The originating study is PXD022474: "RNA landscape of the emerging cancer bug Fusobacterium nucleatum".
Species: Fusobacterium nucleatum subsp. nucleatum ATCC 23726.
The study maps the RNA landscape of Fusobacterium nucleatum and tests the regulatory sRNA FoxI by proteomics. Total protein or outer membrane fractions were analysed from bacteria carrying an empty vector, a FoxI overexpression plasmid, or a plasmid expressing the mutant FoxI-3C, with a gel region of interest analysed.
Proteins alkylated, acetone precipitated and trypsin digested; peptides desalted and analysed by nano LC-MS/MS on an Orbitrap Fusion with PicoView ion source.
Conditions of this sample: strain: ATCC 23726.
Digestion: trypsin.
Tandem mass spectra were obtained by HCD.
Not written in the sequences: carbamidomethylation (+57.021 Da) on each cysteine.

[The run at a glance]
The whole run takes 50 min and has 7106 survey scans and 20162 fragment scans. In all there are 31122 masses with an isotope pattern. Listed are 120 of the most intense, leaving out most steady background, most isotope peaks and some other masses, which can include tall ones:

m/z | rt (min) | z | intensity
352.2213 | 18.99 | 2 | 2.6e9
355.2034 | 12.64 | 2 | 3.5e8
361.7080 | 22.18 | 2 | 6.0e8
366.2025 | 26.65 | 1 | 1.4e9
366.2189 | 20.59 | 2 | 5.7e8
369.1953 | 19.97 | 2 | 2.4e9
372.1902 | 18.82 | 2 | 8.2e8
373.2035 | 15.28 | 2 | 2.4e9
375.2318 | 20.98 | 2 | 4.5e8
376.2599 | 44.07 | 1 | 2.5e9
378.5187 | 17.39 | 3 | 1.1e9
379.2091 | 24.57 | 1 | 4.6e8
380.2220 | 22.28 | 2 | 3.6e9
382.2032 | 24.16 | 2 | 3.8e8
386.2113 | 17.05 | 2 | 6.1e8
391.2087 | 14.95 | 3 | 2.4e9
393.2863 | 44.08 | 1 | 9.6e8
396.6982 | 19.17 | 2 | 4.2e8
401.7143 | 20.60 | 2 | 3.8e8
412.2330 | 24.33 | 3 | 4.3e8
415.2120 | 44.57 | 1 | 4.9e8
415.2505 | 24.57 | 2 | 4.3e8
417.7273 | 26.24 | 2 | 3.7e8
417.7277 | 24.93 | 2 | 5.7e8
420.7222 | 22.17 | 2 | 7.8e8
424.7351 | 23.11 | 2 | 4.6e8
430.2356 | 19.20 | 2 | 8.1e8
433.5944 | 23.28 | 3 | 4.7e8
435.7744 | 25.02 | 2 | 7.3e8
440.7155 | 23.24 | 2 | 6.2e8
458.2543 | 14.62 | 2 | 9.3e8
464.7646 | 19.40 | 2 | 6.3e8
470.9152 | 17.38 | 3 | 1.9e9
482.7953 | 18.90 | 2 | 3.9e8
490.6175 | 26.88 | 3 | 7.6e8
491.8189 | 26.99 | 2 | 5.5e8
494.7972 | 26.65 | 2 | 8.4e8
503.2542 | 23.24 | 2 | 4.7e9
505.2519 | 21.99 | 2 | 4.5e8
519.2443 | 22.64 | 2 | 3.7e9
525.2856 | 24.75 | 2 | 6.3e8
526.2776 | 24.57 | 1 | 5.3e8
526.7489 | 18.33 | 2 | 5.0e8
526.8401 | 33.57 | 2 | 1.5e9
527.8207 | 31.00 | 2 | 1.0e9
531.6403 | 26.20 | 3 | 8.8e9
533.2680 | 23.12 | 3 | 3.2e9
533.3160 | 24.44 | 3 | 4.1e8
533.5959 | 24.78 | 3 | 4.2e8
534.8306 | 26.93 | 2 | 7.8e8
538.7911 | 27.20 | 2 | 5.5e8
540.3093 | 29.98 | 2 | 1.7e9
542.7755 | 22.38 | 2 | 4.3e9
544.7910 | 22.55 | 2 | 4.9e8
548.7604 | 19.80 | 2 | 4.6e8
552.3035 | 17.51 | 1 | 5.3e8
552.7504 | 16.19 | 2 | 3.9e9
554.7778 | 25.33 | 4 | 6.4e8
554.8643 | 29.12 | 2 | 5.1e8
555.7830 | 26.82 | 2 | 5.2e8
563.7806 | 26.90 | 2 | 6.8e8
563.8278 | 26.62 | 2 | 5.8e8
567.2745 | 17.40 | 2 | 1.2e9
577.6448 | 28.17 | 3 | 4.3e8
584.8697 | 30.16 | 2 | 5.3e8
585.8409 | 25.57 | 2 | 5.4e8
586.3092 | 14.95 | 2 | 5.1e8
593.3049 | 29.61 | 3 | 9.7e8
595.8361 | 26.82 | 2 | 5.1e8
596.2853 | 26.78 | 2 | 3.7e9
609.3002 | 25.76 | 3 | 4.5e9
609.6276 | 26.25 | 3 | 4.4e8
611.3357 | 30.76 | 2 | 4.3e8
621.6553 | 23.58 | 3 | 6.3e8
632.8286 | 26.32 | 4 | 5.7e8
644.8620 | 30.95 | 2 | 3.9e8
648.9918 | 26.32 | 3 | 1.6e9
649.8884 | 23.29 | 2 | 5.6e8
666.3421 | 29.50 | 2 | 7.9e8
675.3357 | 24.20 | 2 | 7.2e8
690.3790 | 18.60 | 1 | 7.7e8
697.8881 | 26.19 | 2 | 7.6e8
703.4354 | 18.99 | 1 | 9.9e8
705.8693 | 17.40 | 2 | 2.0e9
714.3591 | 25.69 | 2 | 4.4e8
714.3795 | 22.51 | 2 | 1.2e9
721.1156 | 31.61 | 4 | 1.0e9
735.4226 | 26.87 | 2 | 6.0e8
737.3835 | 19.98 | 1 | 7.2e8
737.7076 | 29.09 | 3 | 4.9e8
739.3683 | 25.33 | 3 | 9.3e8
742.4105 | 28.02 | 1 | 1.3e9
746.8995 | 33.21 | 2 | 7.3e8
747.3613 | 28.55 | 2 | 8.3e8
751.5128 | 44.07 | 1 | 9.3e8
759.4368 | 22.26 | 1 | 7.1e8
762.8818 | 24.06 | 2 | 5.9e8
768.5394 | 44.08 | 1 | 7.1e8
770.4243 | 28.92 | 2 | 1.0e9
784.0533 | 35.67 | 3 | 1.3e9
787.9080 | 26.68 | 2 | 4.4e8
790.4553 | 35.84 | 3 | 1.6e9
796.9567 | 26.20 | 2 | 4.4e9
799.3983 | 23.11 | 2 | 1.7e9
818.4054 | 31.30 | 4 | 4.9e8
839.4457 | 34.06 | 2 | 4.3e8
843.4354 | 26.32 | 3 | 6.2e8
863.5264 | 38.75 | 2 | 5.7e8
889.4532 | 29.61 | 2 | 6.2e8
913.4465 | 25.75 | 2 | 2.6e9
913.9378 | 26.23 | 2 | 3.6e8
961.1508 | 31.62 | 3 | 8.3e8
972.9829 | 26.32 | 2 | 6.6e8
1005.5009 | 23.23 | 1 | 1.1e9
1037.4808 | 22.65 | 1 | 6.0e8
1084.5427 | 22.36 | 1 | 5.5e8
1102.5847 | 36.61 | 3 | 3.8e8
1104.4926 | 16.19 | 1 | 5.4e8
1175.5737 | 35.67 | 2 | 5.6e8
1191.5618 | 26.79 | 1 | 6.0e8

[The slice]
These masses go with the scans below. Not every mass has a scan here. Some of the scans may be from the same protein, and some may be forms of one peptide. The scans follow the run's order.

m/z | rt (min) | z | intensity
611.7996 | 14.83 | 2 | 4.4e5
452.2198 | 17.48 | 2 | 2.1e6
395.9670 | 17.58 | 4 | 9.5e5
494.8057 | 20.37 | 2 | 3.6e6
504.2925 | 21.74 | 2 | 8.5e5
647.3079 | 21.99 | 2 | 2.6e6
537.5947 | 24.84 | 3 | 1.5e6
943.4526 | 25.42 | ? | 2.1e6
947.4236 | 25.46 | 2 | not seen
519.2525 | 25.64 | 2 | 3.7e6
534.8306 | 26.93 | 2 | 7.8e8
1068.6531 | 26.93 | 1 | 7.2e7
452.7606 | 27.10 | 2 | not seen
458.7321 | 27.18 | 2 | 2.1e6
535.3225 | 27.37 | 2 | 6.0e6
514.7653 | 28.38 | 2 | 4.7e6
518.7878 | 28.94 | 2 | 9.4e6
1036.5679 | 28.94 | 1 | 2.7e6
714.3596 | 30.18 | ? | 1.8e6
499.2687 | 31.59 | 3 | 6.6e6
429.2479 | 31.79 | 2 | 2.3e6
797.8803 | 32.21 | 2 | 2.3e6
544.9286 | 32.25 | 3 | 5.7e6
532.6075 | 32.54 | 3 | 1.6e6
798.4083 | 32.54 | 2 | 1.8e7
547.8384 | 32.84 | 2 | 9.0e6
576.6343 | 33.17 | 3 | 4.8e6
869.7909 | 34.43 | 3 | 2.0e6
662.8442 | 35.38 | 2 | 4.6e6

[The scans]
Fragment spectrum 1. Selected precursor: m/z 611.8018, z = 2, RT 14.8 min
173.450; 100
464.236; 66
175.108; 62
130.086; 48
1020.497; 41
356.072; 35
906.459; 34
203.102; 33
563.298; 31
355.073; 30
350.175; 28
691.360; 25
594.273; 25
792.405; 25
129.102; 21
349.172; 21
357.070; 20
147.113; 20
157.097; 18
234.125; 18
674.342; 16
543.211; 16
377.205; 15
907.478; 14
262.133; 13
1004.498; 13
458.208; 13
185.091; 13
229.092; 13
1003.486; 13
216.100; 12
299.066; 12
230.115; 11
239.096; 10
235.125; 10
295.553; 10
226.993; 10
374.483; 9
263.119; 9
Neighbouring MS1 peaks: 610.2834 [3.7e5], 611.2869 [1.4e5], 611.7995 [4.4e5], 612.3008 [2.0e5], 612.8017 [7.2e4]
Ion assignments:
m/z 147.11: y1
m/z 377.21: y3
m/z 464.24: y4
m/z 563.30: y5
m/z 691.36: y6
m/z 792.41: y7
m/z 906.46: y8
m/z 1020.50: y9
m/z 203.10: b2
m/z 129.10: y1-H2O
m/z 130.09: y1-NH3
m/z 674.34: y6-NH3
m/z 1003.49: y9-NH3
m/z 185.09: b2-H2O
m/z 175.11: a2
m/z 216.10: internal TN
m/z 229.09: internal NN
m/z 230.12: internal TQ
m/z 1004.50: y9-NH3 M+1
Top candidate: TTNNTQVSTEK
Conf.: very strong

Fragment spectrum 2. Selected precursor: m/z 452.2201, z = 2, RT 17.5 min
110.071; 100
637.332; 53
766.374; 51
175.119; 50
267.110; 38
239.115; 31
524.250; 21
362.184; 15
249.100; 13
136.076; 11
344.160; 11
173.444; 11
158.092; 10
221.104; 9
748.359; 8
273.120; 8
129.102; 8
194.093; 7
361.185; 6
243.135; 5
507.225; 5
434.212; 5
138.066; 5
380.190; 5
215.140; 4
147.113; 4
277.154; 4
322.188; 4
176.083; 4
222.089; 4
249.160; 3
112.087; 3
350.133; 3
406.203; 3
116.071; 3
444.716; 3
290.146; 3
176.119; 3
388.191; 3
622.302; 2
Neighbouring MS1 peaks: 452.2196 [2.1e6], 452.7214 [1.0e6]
Ion assignments:
m/z 175.12: y1
m/z 290.15: y2
m/z 361.19: y3
m/z 524.25: y4
m/z 637.33: y5
m/z 766.37: y6
m/z 267.11: b2
m/z 380.19: b3
m/z 158.09: y1-NH3
m/z 273.12: y2-NH3
m/z 344.16: y3-NH3
m/z 507.23: y4-NH3
m/z 748.36: y6-H2O
m/z 249.10: b2-H2O
m/z 362.18: b3-H2O
m/z 239.12: a2
m/z 215.14: internal EL-CO
m/z 243.14: internal EL
m/z 249.16: internal LY-CO
m/z 277.15: internal LY
m/z 350.13: internal YAD
m/z 110.07: imm H
m/z 112.09: imm R-NH3
m/z 136.08: imm Y
Top candidate: HELYADR
Conf.: very strong

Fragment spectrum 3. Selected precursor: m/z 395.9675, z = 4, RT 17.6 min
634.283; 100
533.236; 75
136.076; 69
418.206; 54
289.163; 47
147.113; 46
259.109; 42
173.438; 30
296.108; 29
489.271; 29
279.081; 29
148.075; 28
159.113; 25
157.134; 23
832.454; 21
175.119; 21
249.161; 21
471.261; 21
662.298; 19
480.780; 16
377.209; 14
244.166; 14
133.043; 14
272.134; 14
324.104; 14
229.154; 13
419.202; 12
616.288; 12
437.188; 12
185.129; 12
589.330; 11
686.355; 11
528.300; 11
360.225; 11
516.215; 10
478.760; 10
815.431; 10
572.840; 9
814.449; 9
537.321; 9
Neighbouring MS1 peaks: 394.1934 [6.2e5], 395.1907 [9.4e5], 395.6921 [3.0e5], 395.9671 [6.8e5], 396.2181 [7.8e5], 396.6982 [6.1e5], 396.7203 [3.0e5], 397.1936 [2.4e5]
Ion assignments: nothing assigned
Top candidate: no reliable match

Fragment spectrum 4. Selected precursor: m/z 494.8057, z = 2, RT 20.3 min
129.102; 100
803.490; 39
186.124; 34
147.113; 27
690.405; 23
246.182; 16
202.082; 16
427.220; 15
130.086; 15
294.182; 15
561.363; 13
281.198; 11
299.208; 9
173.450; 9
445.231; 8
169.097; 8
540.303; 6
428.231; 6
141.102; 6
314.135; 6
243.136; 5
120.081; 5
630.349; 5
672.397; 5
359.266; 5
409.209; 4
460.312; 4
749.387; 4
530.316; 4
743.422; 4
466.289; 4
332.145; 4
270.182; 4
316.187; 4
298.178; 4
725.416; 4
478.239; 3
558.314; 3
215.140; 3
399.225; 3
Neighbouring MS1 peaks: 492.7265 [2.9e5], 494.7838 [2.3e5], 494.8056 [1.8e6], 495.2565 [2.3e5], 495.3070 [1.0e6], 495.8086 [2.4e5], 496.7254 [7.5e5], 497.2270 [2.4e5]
Ion assignments:
m/z 147.11: y1
m/z 246.18: y2
m/z 359.27: y3
m/z 460.31: y4
m/z 561.36: y5
m/z 690.41: y6
m/z 803.49: y7
m/z 466.29: y8 2+
m/z 186.12: b2
m/z 299.21: b3
m/z 630.35: b6
m/z 743.42: b7
m/z 129.10: y1-H2O
m/z 130.09: y1-NH3
m/z 672.40: y6-H2O
m/z 169.10: b2-NH3
m/z 281.20: b3-H2O
m/z 725.42: b7-H2O
m/z 215.14: internal TI
m/z 243.14: internal LE
m/z 298.18: internal TTI-H2O
m/z 314.14: internal ETT-H2O
m/z 316.19: internal TTI
m/z 332.15: internal ETT
m/z 445.23: internal LETT
Top candidate: GKLETTIVK
Conf.: very strong

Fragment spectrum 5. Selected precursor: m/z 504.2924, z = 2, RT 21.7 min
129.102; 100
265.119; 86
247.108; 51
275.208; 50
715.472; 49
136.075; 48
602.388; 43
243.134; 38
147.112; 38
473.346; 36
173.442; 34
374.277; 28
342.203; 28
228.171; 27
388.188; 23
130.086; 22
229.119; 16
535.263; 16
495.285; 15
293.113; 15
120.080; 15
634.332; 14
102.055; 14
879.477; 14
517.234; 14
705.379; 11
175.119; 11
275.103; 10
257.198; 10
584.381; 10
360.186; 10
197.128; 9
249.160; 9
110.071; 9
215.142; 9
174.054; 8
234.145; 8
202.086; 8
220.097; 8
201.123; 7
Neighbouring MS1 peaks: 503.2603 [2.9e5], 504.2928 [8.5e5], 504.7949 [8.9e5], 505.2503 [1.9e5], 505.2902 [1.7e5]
Ion assignments:
m/z 147.11: y1
m/z 275.21: y2
m/z 374.28: y3
m/z 473.35: y4
m/z 602.39: y5
m/z 715.47: y6
m/z 293.11: b2
m/z 129.10: y1-H2O
m/z 130.09: y1-NH3
m/z 257.20: y2-H2O
m/z 584.38: y5-H2O
m/z 275.10: b2-H2O
m/z 388.19: b3-H2O
m/z 517.23: b4-H2O
m/z 102.06: a1
m/z 265.12: a2
m/z 495.29: p-H2O 2+
m/z 201.12: internal EV-CO
m/z 215.14: internal LE-CO
m/z 228.17: internal VK
m/z 229.12: internal EV
m/z 243.13: internal LE
m/z 342.20: internal LEV
m/z 136.08: imm Y
Top candidate: EYLEVVKK
Conf.: very strong

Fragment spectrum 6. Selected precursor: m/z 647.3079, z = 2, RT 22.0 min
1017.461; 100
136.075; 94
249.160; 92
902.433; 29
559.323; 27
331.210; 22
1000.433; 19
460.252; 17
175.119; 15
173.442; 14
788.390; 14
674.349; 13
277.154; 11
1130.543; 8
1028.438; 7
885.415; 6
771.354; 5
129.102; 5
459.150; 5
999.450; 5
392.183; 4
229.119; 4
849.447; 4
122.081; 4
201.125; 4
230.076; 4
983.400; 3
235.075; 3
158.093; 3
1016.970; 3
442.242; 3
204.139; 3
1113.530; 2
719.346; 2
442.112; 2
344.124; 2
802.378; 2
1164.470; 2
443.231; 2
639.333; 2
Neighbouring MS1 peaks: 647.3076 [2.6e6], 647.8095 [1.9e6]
Ion assignments:
m/z 175.12: y1
m/z 331.21: y3
m/z 460.25: y4
m/z 559.32: y5
m/z 674.35: y6
m/z 788.39: y7
m/z 902.43: y8
m/z 1017.46: y9
m/z 1130.54: y10
m/z 277.15: b2
m/z 392.18: b3
m/z 158.09: y1-NH3
m/z 442.24: y4-H2O
m/z 443.23: y4-NH3
m/z 885.42: y8-NH3
m/z 999.45: y9-H2O
m/z 1000.43: y9-NH3
m/z 1113.53: y10-NH3
m/z 249.16: a2
m/z 201.13: internal ID-CO
m/z 229.12: internal ID
m/z 230.08: internal DN
m/z 459.15: internal DNND
m/z 136.08: imm Y
Top candidate: YIDNNDVEGVR
Conf.: very strong

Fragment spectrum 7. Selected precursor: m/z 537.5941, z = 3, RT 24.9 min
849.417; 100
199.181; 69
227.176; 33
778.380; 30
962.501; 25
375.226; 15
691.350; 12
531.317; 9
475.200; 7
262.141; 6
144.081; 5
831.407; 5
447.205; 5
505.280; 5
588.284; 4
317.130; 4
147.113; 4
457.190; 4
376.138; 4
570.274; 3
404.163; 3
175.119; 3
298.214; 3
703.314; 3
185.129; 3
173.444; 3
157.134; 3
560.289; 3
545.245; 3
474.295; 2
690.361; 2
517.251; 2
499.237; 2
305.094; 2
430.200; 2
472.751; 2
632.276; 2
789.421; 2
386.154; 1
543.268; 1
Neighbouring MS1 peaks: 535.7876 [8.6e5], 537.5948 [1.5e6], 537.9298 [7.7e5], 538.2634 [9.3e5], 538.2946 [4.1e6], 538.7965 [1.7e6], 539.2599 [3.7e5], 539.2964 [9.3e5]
Ion assignments: nothing assigned
Top candidate: unidentified
A peptide near this m/z would explain some peaks: ILASCGVLDK (2+, m/z 538.30): y1 147.11, b2 227.18, y2 262.14, b3 298.21, y3 375.23, y4 474.30, y5 531.32, y7 778.38, y8 849.42, y9 962.50

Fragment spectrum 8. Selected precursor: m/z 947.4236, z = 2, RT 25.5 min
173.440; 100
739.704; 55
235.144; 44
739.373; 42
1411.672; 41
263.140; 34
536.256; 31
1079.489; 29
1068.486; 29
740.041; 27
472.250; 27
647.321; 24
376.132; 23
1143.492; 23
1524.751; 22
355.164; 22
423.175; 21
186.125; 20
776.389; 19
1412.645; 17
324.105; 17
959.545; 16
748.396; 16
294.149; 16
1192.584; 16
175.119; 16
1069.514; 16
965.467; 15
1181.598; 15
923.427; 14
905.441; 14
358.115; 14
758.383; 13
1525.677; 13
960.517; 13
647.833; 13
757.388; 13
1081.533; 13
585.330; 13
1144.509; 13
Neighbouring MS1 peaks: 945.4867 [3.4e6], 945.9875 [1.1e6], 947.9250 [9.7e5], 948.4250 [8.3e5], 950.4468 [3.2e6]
Ion assignments:
m/z 294.15: y2
m/z 536.26: y4
m/z 1143.49: y9
m/z 263.14: b2
m/z 423.18: b3
m/z 472.25: y4-CH4SO
m/z 1192.58: y10-CH4SO
m/z 235.14: a2
Top candidate: VYCSQIDTDYINQM[+15.9949]K
Conf.: strong

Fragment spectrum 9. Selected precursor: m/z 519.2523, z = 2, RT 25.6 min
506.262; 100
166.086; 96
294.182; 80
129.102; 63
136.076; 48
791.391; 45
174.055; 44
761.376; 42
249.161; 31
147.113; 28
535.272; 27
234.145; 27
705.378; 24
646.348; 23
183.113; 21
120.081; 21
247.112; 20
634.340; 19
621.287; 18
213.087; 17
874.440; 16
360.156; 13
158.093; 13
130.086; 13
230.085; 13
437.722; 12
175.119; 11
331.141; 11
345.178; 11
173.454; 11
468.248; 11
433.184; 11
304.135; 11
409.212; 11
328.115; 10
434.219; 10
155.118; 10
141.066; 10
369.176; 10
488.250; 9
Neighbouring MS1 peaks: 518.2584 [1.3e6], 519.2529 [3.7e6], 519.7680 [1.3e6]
Ion assignments:
m/z 147.11: y1
m/z 294.18: y2
m/z 409.21: y3
m/z 506.26: y4
m/z 621.29: y5
m/z 791.39: y7
m/z 247.11: b2
m/z 304.14: b3
m/z 129.10: y1-H2O
m/z 130.09: y1-NH3
m/z 488.25: y4-H2O
m/z 183.11: b2-CH4SO
m/z 468.25: b5-CH4SO
m/z 328.12: internal DPD
m/z 360.16: internal PDF
m/z 120.08: imm F
Top candidate: VM[+15.9949]GIDPDFK
Conf.: very strong

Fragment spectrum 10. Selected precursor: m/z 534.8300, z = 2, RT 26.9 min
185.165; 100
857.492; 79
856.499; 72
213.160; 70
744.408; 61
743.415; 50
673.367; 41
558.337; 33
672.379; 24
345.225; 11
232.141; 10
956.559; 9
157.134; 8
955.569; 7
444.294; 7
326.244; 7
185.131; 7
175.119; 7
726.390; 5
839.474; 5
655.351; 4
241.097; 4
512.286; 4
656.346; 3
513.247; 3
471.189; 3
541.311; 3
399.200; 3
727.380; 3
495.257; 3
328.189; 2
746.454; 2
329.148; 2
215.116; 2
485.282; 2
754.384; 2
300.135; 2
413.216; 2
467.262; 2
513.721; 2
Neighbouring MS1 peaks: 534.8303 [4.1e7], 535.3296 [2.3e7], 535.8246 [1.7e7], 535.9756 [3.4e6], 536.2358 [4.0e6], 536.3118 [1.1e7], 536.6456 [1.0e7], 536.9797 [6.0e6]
Ion assignments:
m/z 175.12: y1
m/z 232.14: y2
m/z 345.23: y3
m/z 444.29: y4
m/z 558.34: y5
m/z 672.38: y6
m/z 743.42: y7
m/z 856.50: y8
m/z 955.57: y9
m/z 213.16: b2
m/z 326.24: b3
m/z 215.12: y2-NH3
m/z 541.31: y5-NH3
m/z 655.35: y6-NH3
m/z 726.39: y7-NH3
m/z 839.47: y8-NH3
m/z 185.17: a2
m/z 157.13: internal IA-CO
m/z 185.13: internal IA
m/z 399.20: internal ANNV
m/z 413.22: internal IANN
Top candidate: IVIANNVIGR
Conf.: very strong

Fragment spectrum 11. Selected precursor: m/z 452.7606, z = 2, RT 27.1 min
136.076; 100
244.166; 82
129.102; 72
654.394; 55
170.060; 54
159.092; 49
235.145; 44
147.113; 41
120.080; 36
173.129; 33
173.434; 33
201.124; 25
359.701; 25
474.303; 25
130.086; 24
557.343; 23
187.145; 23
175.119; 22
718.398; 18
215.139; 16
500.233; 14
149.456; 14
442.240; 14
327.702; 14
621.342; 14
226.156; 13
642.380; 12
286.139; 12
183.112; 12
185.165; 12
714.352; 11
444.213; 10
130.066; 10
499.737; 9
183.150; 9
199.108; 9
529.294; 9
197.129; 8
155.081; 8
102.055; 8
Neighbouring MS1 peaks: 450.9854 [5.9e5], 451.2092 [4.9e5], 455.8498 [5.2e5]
Ion assignments: nothing assigned
Top candidate: unassigned

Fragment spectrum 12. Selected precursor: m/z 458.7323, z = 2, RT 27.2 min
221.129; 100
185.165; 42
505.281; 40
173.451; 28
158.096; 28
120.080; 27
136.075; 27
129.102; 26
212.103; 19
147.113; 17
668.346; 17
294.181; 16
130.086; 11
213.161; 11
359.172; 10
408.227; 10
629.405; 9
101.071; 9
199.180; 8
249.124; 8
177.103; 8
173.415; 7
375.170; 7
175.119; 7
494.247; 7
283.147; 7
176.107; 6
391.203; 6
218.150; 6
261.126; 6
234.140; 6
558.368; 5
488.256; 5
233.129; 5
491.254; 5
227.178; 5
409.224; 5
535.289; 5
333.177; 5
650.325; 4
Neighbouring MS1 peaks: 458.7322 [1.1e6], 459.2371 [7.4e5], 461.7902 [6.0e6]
Ion assignments:
m/z 147.11: y1
m/z 294.18: y2
m/z 408.23: y3
m/z 505.28: y4
m/z 668.35: y5
m/z 249.12: b2
m/z 129.10: y1-H2O
m/z 130.09: y1-NH3
m/z 391.20: y3-NH3
m/z 488.26: y4-NH3
m/z 221.13: a2
m/z 212.10: internal PN
m/z 233.13: internal YP-CO
m/z 261.13: internal YP
m/z 359.17: internal PNF
m/z 375.17: internal YPN
m/z 120.08: imm F
m/z 136.08: imm Y
Top candidate: TFYPNFK
Conf.: very strong

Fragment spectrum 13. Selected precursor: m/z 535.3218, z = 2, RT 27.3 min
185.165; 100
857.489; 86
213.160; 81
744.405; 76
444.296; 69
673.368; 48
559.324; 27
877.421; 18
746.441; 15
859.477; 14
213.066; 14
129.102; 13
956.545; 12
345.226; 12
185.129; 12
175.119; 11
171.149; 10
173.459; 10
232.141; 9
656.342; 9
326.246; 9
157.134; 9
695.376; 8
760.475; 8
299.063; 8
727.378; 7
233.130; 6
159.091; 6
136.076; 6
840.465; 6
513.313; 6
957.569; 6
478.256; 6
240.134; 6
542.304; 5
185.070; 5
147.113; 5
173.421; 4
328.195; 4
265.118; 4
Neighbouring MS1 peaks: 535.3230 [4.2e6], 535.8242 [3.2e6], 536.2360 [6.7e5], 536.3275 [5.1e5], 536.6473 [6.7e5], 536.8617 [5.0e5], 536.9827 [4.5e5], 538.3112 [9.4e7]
Compared with scan 10, the neutral mass is about 0.98 Da heavier. Recurring here: that scan's b2, b3, y1, y2, y3 and y4. Shifted by that mass: scan 10's y5 to 559.32, y6 to 673.37, y7 to 744.41, y8 to 857.49.
Ion assignments:
m/z 175.12: y1
m/z 232.14: y2
m/z 345.23: y3
m/z 444.30: y4
m/z 559.32: y5
m/z 673.37: y6
m/z 744.41: y7
m/z 857.49: y8
m/z 213.16: b2
m/z 326.25: b3
m/z 328.20: y3-NH3
m/z 656.34: y6-NH3
m/z 727.38: y7-NH3
m/z 840.47: y8-NH3
m/z 185.17: a2
m/z 157.13: internal IA-CO
m/z 185.13: internal IA
Top candidate: IVIANN[+0.9840]VIGR
Conf.: very strong

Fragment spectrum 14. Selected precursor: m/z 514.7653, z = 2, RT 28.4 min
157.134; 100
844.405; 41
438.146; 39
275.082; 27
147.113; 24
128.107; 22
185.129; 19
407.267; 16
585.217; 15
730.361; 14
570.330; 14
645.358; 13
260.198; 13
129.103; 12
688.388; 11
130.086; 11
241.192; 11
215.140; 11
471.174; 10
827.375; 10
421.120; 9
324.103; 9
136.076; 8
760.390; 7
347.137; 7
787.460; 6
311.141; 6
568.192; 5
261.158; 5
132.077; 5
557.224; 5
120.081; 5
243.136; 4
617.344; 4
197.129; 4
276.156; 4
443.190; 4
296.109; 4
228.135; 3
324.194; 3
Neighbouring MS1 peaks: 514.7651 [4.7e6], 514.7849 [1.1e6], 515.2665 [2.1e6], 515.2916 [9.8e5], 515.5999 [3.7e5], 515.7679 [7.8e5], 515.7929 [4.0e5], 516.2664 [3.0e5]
Ion assignments:
m/z 147.11: y1
m/z 260.20: y2
m/z 407.27: y3
m/z 570.33: y4
m/z 730.36: y5
m/z 844.41: y6
m/z 185.13: b2
m/z 129.10: y1-H2O
m/z 130.09: y1-NH3
m/z 827.38: y6-NH3
m/z 157.13: a2
m/z 228.14: internal LN
m/z 275.08: internal NC
m/z 296.11: internal CY-CO
m/z 311.14: internal YF
m/z 324.10: internal CY
m/z 438.15: internal NCY
m/z 471.17: internal CYF
m/z 585.22: internal NCYF
m/z 120.08: imm F
m/z 136.08: imm Y
Top candidate: ALNCYFIK
Conf.: very strong

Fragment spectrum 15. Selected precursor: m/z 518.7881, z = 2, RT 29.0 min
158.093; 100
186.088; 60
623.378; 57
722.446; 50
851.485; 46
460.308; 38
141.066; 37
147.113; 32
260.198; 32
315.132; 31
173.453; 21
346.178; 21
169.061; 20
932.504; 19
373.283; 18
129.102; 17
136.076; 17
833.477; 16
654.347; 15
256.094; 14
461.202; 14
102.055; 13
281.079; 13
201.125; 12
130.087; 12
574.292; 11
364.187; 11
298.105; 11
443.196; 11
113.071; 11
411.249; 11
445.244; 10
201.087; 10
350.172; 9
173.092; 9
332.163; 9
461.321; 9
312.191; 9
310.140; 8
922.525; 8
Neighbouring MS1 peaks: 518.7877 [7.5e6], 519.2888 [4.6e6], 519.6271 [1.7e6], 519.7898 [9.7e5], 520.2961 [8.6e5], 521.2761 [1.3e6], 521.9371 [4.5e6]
Ion assignments:
m/z 147.11: y1
m/z 260.20: y2
m/z 373.28: y3
m/z 460.31: y4
m/z 623.38: y5
m/z 312.19: y5 2+
m/z 722.45: y6
m/z 851.49: y7
m/z 922.53: y8
m/z 186.09: b2
m/z 315.13: b3
m/z 129.10: y1-H2O
m/z 130.09: y1-NH3
m/z 833.48: y7-H2O
m/z 169.06: b2-NH3
m/z 298.11: b3-NH3
m/z 158.09: a2
m/z 173.09: internal AE-CO
m/z 201.09: internal AE
m/z 201.13: internal SL
m/z 332.16: internal VYS-H2O
m/z 346.18: internal YSL-H2O
m/z 350.17: internal VYS
m/z 364.19: internal YSL
m/z 102.06: imm E
m/z 136.08: imm Y
Top candidate: NAEVYSLLK
Conf.: very strong

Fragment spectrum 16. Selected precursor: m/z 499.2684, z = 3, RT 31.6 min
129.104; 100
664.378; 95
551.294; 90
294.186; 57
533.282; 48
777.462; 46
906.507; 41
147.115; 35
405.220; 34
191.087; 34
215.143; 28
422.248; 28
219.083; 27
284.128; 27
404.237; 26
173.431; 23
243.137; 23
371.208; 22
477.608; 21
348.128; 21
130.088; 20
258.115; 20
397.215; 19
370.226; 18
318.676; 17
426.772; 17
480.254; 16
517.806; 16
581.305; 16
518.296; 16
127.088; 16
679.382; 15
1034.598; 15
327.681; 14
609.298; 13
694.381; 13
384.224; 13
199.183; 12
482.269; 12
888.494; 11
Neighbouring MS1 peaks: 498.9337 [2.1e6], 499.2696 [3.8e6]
Ion assignments:
m/z 147.12: y1
m/z 294.19: y2
m/z 422.25: y3
m/z 551.29: y4
m/z 664.38: y5
m/z 777.46: y6
m/z 906.51: y7
m/z 1034.60: y8
m/z 517.81: y8 2+
m/z 219.08: b2
m/z 348.13: b3
m/z 129.10: y1-H2O
m/z 130.09: y1-NH3
m/z 404.24: y3-H2O
m/z 405.22: y3-NH3
m/z 533.28: y4-H2O
m/z 888.49: y7-H2O
m/z 284.13: b3-CH4SO
m/z 397.22: b4-CH4SO
m/z 191.09: a2
m/z 477.61: p-CH4SO 3+
m/z 215.14: internal EI-CO
m/z 243.14: internal EI
m/z 258.12: internal EQ
Top candidate: M[+15.9949]AEIKELLEQFK at M+1
Conf.: strong

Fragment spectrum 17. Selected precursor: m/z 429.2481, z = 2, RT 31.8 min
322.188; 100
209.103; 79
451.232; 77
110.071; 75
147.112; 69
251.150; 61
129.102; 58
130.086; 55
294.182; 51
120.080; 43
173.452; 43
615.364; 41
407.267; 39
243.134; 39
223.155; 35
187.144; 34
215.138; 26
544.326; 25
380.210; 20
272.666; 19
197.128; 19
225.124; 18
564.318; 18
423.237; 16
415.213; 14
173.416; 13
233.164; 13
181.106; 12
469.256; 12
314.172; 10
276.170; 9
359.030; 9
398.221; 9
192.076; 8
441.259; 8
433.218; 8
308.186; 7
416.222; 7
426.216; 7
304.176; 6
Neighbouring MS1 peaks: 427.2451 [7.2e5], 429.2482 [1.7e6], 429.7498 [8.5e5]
Ion assignments:
m/z 147.11: y1
m/z 294.18: y2
m/z 544.33: y4
m/z 272.67: y4 2+
m/z 615.36: y5
m/z 308.19: y5 2+
m/z 243.13: b2
m/z 314.17: b3
m/z 564.32: b5
m/z 129.10: y1-H2O
m/z 130.09: y1-NH3
m/z 276.17: y2-H2O
m/z 225.12: b2-H2O
m/z 215.14: a2
m/z 223.16: internal LH-CO
m/z 251.15: internal LH
m/z 322.19: internal ALH
m/z 398.22: internal LHF
m/z 451.23: internal EALH
m/z 469.26: internal ALHF
m/z 110.07: imm H
m/z 120.08: imm F
Top candidate: IEALHFK
Conf.: weak
Competing matches: IEAHLFK (very weak)
These differ by one swap of neighbours.

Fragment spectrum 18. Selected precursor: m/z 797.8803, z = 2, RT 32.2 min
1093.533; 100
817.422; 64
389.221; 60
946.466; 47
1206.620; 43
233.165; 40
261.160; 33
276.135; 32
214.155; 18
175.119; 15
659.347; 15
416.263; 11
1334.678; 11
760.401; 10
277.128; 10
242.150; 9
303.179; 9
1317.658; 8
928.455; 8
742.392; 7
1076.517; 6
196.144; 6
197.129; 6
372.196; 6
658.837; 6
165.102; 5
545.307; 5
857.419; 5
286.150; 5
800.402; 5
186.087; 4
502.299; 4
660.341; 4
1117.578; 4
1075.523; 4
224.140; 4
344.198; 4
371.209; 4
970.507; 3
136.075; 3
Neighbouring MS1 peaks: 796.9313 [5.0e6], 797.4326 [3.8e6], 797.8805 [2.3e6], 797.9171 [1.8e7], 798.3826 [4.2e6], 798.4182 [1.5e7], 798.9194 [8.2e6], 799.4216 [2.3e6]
Ion assignments:
m/z 175.12: y1
m/z 742.39: y6
m/z 857.42: y7
m/z 970.51: y8
m/z 1117.58: y9
m/z 186.09: b2
m/z 1076.52: b10-H2O
m/z 136.08: imm Y
Top candidate: ANYEFIDGIAYYR
Conf.: strong
Probable co-eluting peptide: IFQIFEGTNEIQR (2+, m/z 797.92): b2 261.16, y2 303.18, b3 389.22, y3 416.26, y4 545.31, y5 659.35, y6 760.40, y7 817.42, y8 946.47, y9 1093.53, y10 1206.62, y11 1334.68

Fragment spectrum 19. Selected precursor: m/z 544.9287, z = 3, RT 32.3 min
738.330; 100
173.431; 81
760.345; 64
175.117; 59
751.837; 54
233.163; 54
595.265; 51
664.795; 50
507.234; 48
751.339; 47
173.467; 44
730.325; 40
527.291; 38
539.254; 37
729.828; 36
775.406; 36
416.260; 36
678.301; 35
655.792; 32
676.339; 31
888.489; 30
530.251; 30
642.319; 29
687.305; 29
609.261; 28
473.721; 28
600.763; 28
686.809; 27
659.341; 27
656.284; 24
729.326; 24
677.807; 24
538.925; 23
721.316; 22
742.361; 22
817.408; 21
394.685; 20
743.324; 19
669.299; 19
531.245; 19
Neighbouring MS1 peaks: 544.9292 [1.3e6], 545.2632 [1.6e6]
Ion assignments:
m/z 175.12: y1
m/z 416.26: y3
m/z 659.34: y5
m/z 817.41: y7
m/z 686.81: y11 2+
m/z 760.35: y12 2+
m/z 527.29: y4-H2O
m/z 642.32: y5-NH3
m/z 677.81: y11-H2O 2+
m/z 678.30: y11-NH3 2+
m/z 751.34: y12-H2O 2+
m/z 751.84: y12-NH3 2+
m/z 233.16: a2
m/z 538.93: p-H2O 3+
m/z 539.25: p-NH3 3+
m/z 687.31: y11 2+ M+1
Top candidate: IFQIFEGTNEIQR with a calcium ion in place of two protons (+37.947 Da); the site is not settled
Conf.: strong

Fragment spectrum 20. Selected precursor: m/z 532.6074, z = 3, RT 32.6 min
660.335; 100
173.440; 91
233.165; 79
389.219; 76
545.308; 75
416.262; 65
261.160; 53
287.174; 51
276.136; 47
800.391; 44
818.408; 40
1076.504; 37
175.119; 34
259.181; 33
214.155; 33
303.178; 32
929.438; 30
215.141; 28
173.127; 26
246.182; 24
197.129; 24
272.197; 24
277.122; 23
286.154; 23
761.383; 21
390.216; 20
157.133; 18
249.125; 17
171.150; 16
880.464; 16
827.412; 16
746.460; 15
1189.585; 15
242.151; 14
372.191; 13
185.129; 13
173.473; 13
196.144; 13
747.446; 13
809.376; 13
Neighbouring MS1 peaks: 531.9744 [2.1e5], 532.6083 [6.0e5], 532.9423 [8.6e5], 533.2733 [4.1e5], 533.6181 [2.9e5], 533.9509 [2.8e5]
Ion assignments:
m/z 175.12: y1
m/z 303.18: y2
m/z 416.26: y3
m/z 545.31: y4
m/z 660.34: y5
m/z 761.38: y6
m/z 818.41: y7
m/z 261.16: b2
m/z 389.22: b3
m/z 286.15: y2-NH3
m/z 800.39: y7-H2O
m/z 929.44: y8-H2O
m/z 1076.50: y9-H2O
m/z 1189.59: y10-H2O
m/z 372.19: b3-NH3
m/z 233.17: a2
m/z 214.16: internal QI-CO
m/z 242.15: internal QI
m/z 276.14: internal FQ
Top candidate: IFQIFEGTN[+0.9840]EIQR
Conf.: very strong

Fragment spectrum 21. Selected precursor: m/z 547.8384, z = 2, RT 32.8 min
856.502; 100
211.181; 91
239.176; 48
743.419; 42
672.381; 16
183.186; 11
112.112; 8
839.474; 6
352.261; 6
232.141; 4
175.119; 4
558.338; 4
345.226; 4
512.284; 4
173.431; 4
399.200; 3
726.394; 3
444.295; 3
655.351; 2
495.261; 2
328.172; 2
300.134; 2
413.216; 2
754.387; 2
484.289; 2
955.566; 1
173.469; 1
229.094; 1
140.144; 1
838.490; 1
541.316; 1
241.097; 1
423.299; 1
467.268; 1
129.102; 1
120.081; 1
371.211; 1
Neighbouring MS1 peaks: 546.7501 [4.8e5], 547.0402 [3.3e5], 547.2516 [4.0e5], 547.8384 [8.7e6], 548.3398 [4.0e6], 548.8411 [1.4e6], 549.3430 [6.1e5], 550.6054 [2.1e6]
Against scan 10, this peptide measures about 26.02 Da heavier. Shared peaks include that scan's y2, y3, y4, y5, y6, y7, y8 and y9. Moved by the same mass: scan 10's b2 to 239.18, b3 to 352.26.
Ion assignments:
m/z 175.12: y1
m/z 232.14: y2
m/z 345.23: y3
m/z 444.30: y4
m/z 558.34: y5
m/z 672.38: y6
m/z 743.42: y7
m/z 856.50: y8
m/z 955.57: y9
m/z 239.18: b2
m/z 352.26: b3
m/z 423.30: b4
m/z 541.32: y5-NH3
m/z 655.35: y6-NH3
m/z 726.39: y7-NH3
m/z 839.47: y8-NH3
m/z 112.11: a1
m/z 211.18: a2
m/z 229.09: internal NN
m/z 300.13: internal ANN
m/z 399.20: internal ANNV
m/z 413.22: internal IANN
Top candidate: [+26.0157]-IVIANNVIGR
Conf.: strong

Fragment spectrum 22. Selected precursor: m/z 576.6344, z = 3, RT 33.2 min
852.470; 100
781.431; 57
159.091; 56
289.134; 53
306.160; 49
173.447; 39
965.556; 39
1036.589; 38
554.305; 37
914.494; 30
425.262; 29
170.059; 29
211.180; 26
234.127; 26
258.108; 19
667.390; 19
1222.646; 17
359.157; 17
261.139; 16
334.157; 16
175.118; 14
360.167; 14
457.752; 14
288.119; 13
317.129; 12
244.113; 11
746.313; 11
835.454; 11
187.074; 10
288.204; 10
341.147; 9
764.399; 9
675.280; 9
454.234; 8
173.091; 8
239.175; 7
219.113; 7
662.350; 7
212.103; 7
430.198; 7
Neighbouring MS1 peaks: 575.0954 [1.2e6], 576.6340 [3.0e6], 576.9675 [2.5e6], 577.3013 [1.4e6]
Ion assignments:
m/z 175.12: y1
m/z 288.20: y2
m/z 425.26: y3
m/z 554.31: y4
m/z 667.39: y5
m/z 781.43: y6
m/z 852.47: y7
m/z 965.56: y8
m/z 1036.59: y9
m/z 1222.65: y11
m/z 662.35: y12 2+
m/z 334.16: b2
m/z 764.40: y6-NH3
m/z 306.16: a2
m/z 173.09: internal AT
m/z 187.07: internal GE
m/z 219.11: internal FA
m/z 258.11: internal GEA
m/z 288.12: internal TGE
m/z 359.16: internal ATGE
m/z 159.09: imm W
Top candidate: WFATGEALANLEHLR
Conf.: very strong

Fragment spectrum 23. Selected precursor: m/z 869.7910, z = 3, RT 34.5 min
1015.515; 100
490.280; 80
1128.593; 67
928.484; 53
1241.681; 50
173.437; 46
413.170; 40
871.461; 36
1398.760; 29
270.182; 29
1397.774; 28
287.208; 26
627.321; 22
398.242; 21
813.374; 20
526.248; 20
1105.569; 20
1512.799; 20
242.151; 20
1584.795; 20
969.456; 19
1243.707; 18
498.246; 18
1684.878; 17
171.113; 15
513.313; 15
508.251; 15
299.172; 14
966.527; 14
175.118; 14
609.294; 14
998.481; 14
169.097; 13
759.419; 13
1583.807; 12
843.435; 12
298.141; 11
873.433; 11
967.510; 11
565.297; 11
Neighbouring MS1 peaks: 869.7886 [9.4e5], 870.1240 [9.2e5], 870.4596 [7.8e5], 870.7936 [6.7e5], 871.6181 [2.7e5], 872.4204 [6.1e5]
Ion assignments:
m/z 175.12: y1
m/z 490.28: y4
m/z 871.46: y7
m/z 928.48: y8
m/z 1015.52: y9
m/z 508.25: y9 2+
m/z 1128.59: y10
m/z 1241.68: y11
m/z 1397.77: y13
m/z 1512.80: y14
m/z 1583.81: y15
m/z 1684.88: y16
m/z 1105.57: y21 2+
m/z 270.18: b3
m/z 398.24: b4
m/z 998.48: y9-NH3
m/z 169.10: internal PA
m/z 171.11: internal GL
m/z 242.15: internal LQ
m/z 298.14: internal PAE
m/z 299.17: internal GLQ
m/z 413.17: internal PAED
m/z 526.25: internal PAEDL
Top candidate: VGLQPAEDLTADGVIISGPFHPAFR
Conf.: very strong

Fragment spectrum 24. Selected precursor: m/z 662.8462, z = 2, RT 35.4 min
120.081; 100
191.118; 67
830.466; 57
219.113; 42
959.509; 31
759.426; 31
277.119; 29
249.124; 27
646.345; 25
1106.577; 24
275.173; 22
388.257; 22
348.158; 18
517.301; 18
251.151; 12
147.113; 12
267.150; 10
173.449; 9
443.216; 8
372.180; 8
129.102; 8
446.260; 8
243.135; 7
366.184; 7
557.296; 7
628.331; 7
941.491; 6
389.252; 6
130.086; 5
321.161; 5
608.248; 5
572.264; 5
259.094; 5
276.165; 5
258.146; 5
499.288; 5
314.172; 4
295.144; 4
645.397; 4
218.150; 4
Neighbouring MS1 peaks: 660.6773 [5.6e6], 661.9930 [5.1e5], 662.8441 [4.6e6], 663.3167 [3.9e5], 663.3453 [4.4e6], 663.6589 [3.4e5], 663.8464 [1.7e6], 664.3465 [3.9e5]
Ion assignments:
m/z 147.11: y1
m/z 218.15: y2
m/z 275.17: y3
m/z 388.26: y4
m/z 517.30: y5
m/z 646.35: y6
m/z 759.43: y7
m/z 830.47: y8
m/z 959.51: y9
m/z 1106.58: y10
m/z 219.11: b2
m/z 366.18: b3
m/z 129.10: y1-H2O
m/z 130.09: y1-NH3
m/z 258.15: y3-NH3
m/z 499.29: y5-H2O
m/z 628.33: y6-H2O
m/z 941.49: y9-H2O
m/z 191.12: a2
m/z 243.14: internal LE
m/z 249.12: internal FE-CO
m/z 259.09: internal EE
m/z 267.15: internal FF-CO
m/z 277.12: internal FE
m/z 295.14: internal FF
m/z 314.17: internal EAL
m/z 348.16: internal FEA
m/z 372.18: internal LEE
m/z 443.22: internal EALE
m/z 120.08: imm F
Top candidate: AFFEALEELGAK
Conf.: very strong

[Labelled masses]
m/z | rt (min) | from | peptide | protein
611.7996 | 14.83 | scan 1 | TTNNTQVSTEK | OmpA family protein (D5RCH3)
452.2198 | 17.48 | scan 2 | HELYADR | Metallo-beta-lactamase domain protein (D5REV3)
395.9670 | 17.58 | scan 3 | unlabelled | -
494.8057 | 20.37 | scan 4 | GKLETTIVK | Metallo-beta-lactamase domain protein (D5REV3)
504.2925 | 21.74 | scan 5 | EYLEVVKK | Radical SAM domain protein (D5RC72)
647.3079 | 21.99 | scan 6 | YIDNNDVEGVR | Radical SAM domain protein (D5RC72)
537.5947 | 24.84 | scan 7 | unlabelled | -
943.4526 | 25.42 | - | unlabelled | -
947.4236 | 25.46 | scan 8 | VYCSQIDTDYINQM[+15.9949]K | Metallo-beta-lactamase domain protein (D5REV3)
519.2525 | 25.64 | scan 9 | VM[+15.9949]GIDPDFK | Metallo-beta-lactamase domain protein (D5REV3)
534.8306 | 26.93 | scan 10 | IVIANNVIGR | acdA
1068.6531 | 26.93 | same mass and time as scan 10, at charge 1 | IVIANNVIGR | acdA
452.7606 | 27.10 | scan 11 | unlabelled | -
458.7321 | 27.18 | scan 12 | TFYPNFK | Radical SAM domain protein (D5RC72)
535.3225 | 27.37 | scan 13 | IVIANN[+0.9840]VIGR | acdA
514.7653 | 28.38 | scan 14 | ALNCYFIK | Metallo-beta-lactamase domain protein (D5REV3)
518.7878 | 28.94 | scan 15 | NAEVYSLLK | Metallo-beta-lactamase domain protein (D5REV3)
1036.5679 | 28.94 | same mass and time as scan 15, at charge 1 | NAEVYSLLK | Metallo-beta-lactamase domain protein (D5REV3)
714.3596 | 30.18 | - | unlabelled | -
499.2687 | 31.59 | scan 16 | M[+15.9949]AEIKELLEQFK at M+1 | hgdB
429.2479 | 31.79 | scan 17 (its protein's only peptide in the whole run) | IEALHFK (uncertain) | WGR domain-containing protein (A0A323TXK8), if the peptide is right (rests on one peptide)
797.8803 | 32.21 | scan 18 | ANYEFIDGIAYYR | Metallo-beta-lactamase domain protein (D5REV3)
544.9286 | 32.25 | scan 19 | IFQIFEGTNEIQR with a calcium ion in place of two protons (+37.947 Da); the site is not settled | acdA
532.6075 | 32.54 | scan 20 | IFQIFEGTN[+0.9840]EIQR | acdA
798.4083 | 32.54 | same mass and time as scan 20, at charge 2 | IFQIFEGTN[+0.9840]EIQR | acdA
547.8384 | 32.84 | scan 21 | [+26.0157]-IVIANNVIGR | acdA
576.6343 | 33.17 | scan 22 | WFATGEALANLEHLR | Metallo-beta-lactamase domain protein (D5REV3)
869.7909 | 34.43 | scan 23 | VGLQPAEDLTADGVIISGPFHPAFR | Radical SAM domain protein (D5RC72)
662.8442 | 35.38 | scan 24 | AFFEALEELGAK | Metallo-beta-lactamase domain protein (D5REV3)

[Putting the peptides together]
- Scans 2, 4, 8, 9, 14, 15, 18, 22 and 24: 9 peptides of Metallo-beta-lactamase domain protein (HMPREF0397_1738, D5REV3). These scans cover residues 23-30, 50-61, 91-112, 119-127, 141-149, 253-261, 293-307 and 312-324 of its 326 residues.
- Scans 5, 6, 12 and 23: 4 peptides of Radical SAM domain protein (HMPREF0397_0807, D5RC72). These scans cover residues 75-93, 237-261 and 305-311 of its 348 residues.
- Scans 10, 13, 19, 20 and 21: 2 peptides of Acyl-CoA dehydrogenase, C-terminal domain protein (acdA, D5REL3). These scans cover residues 356-378 of its 378 residues.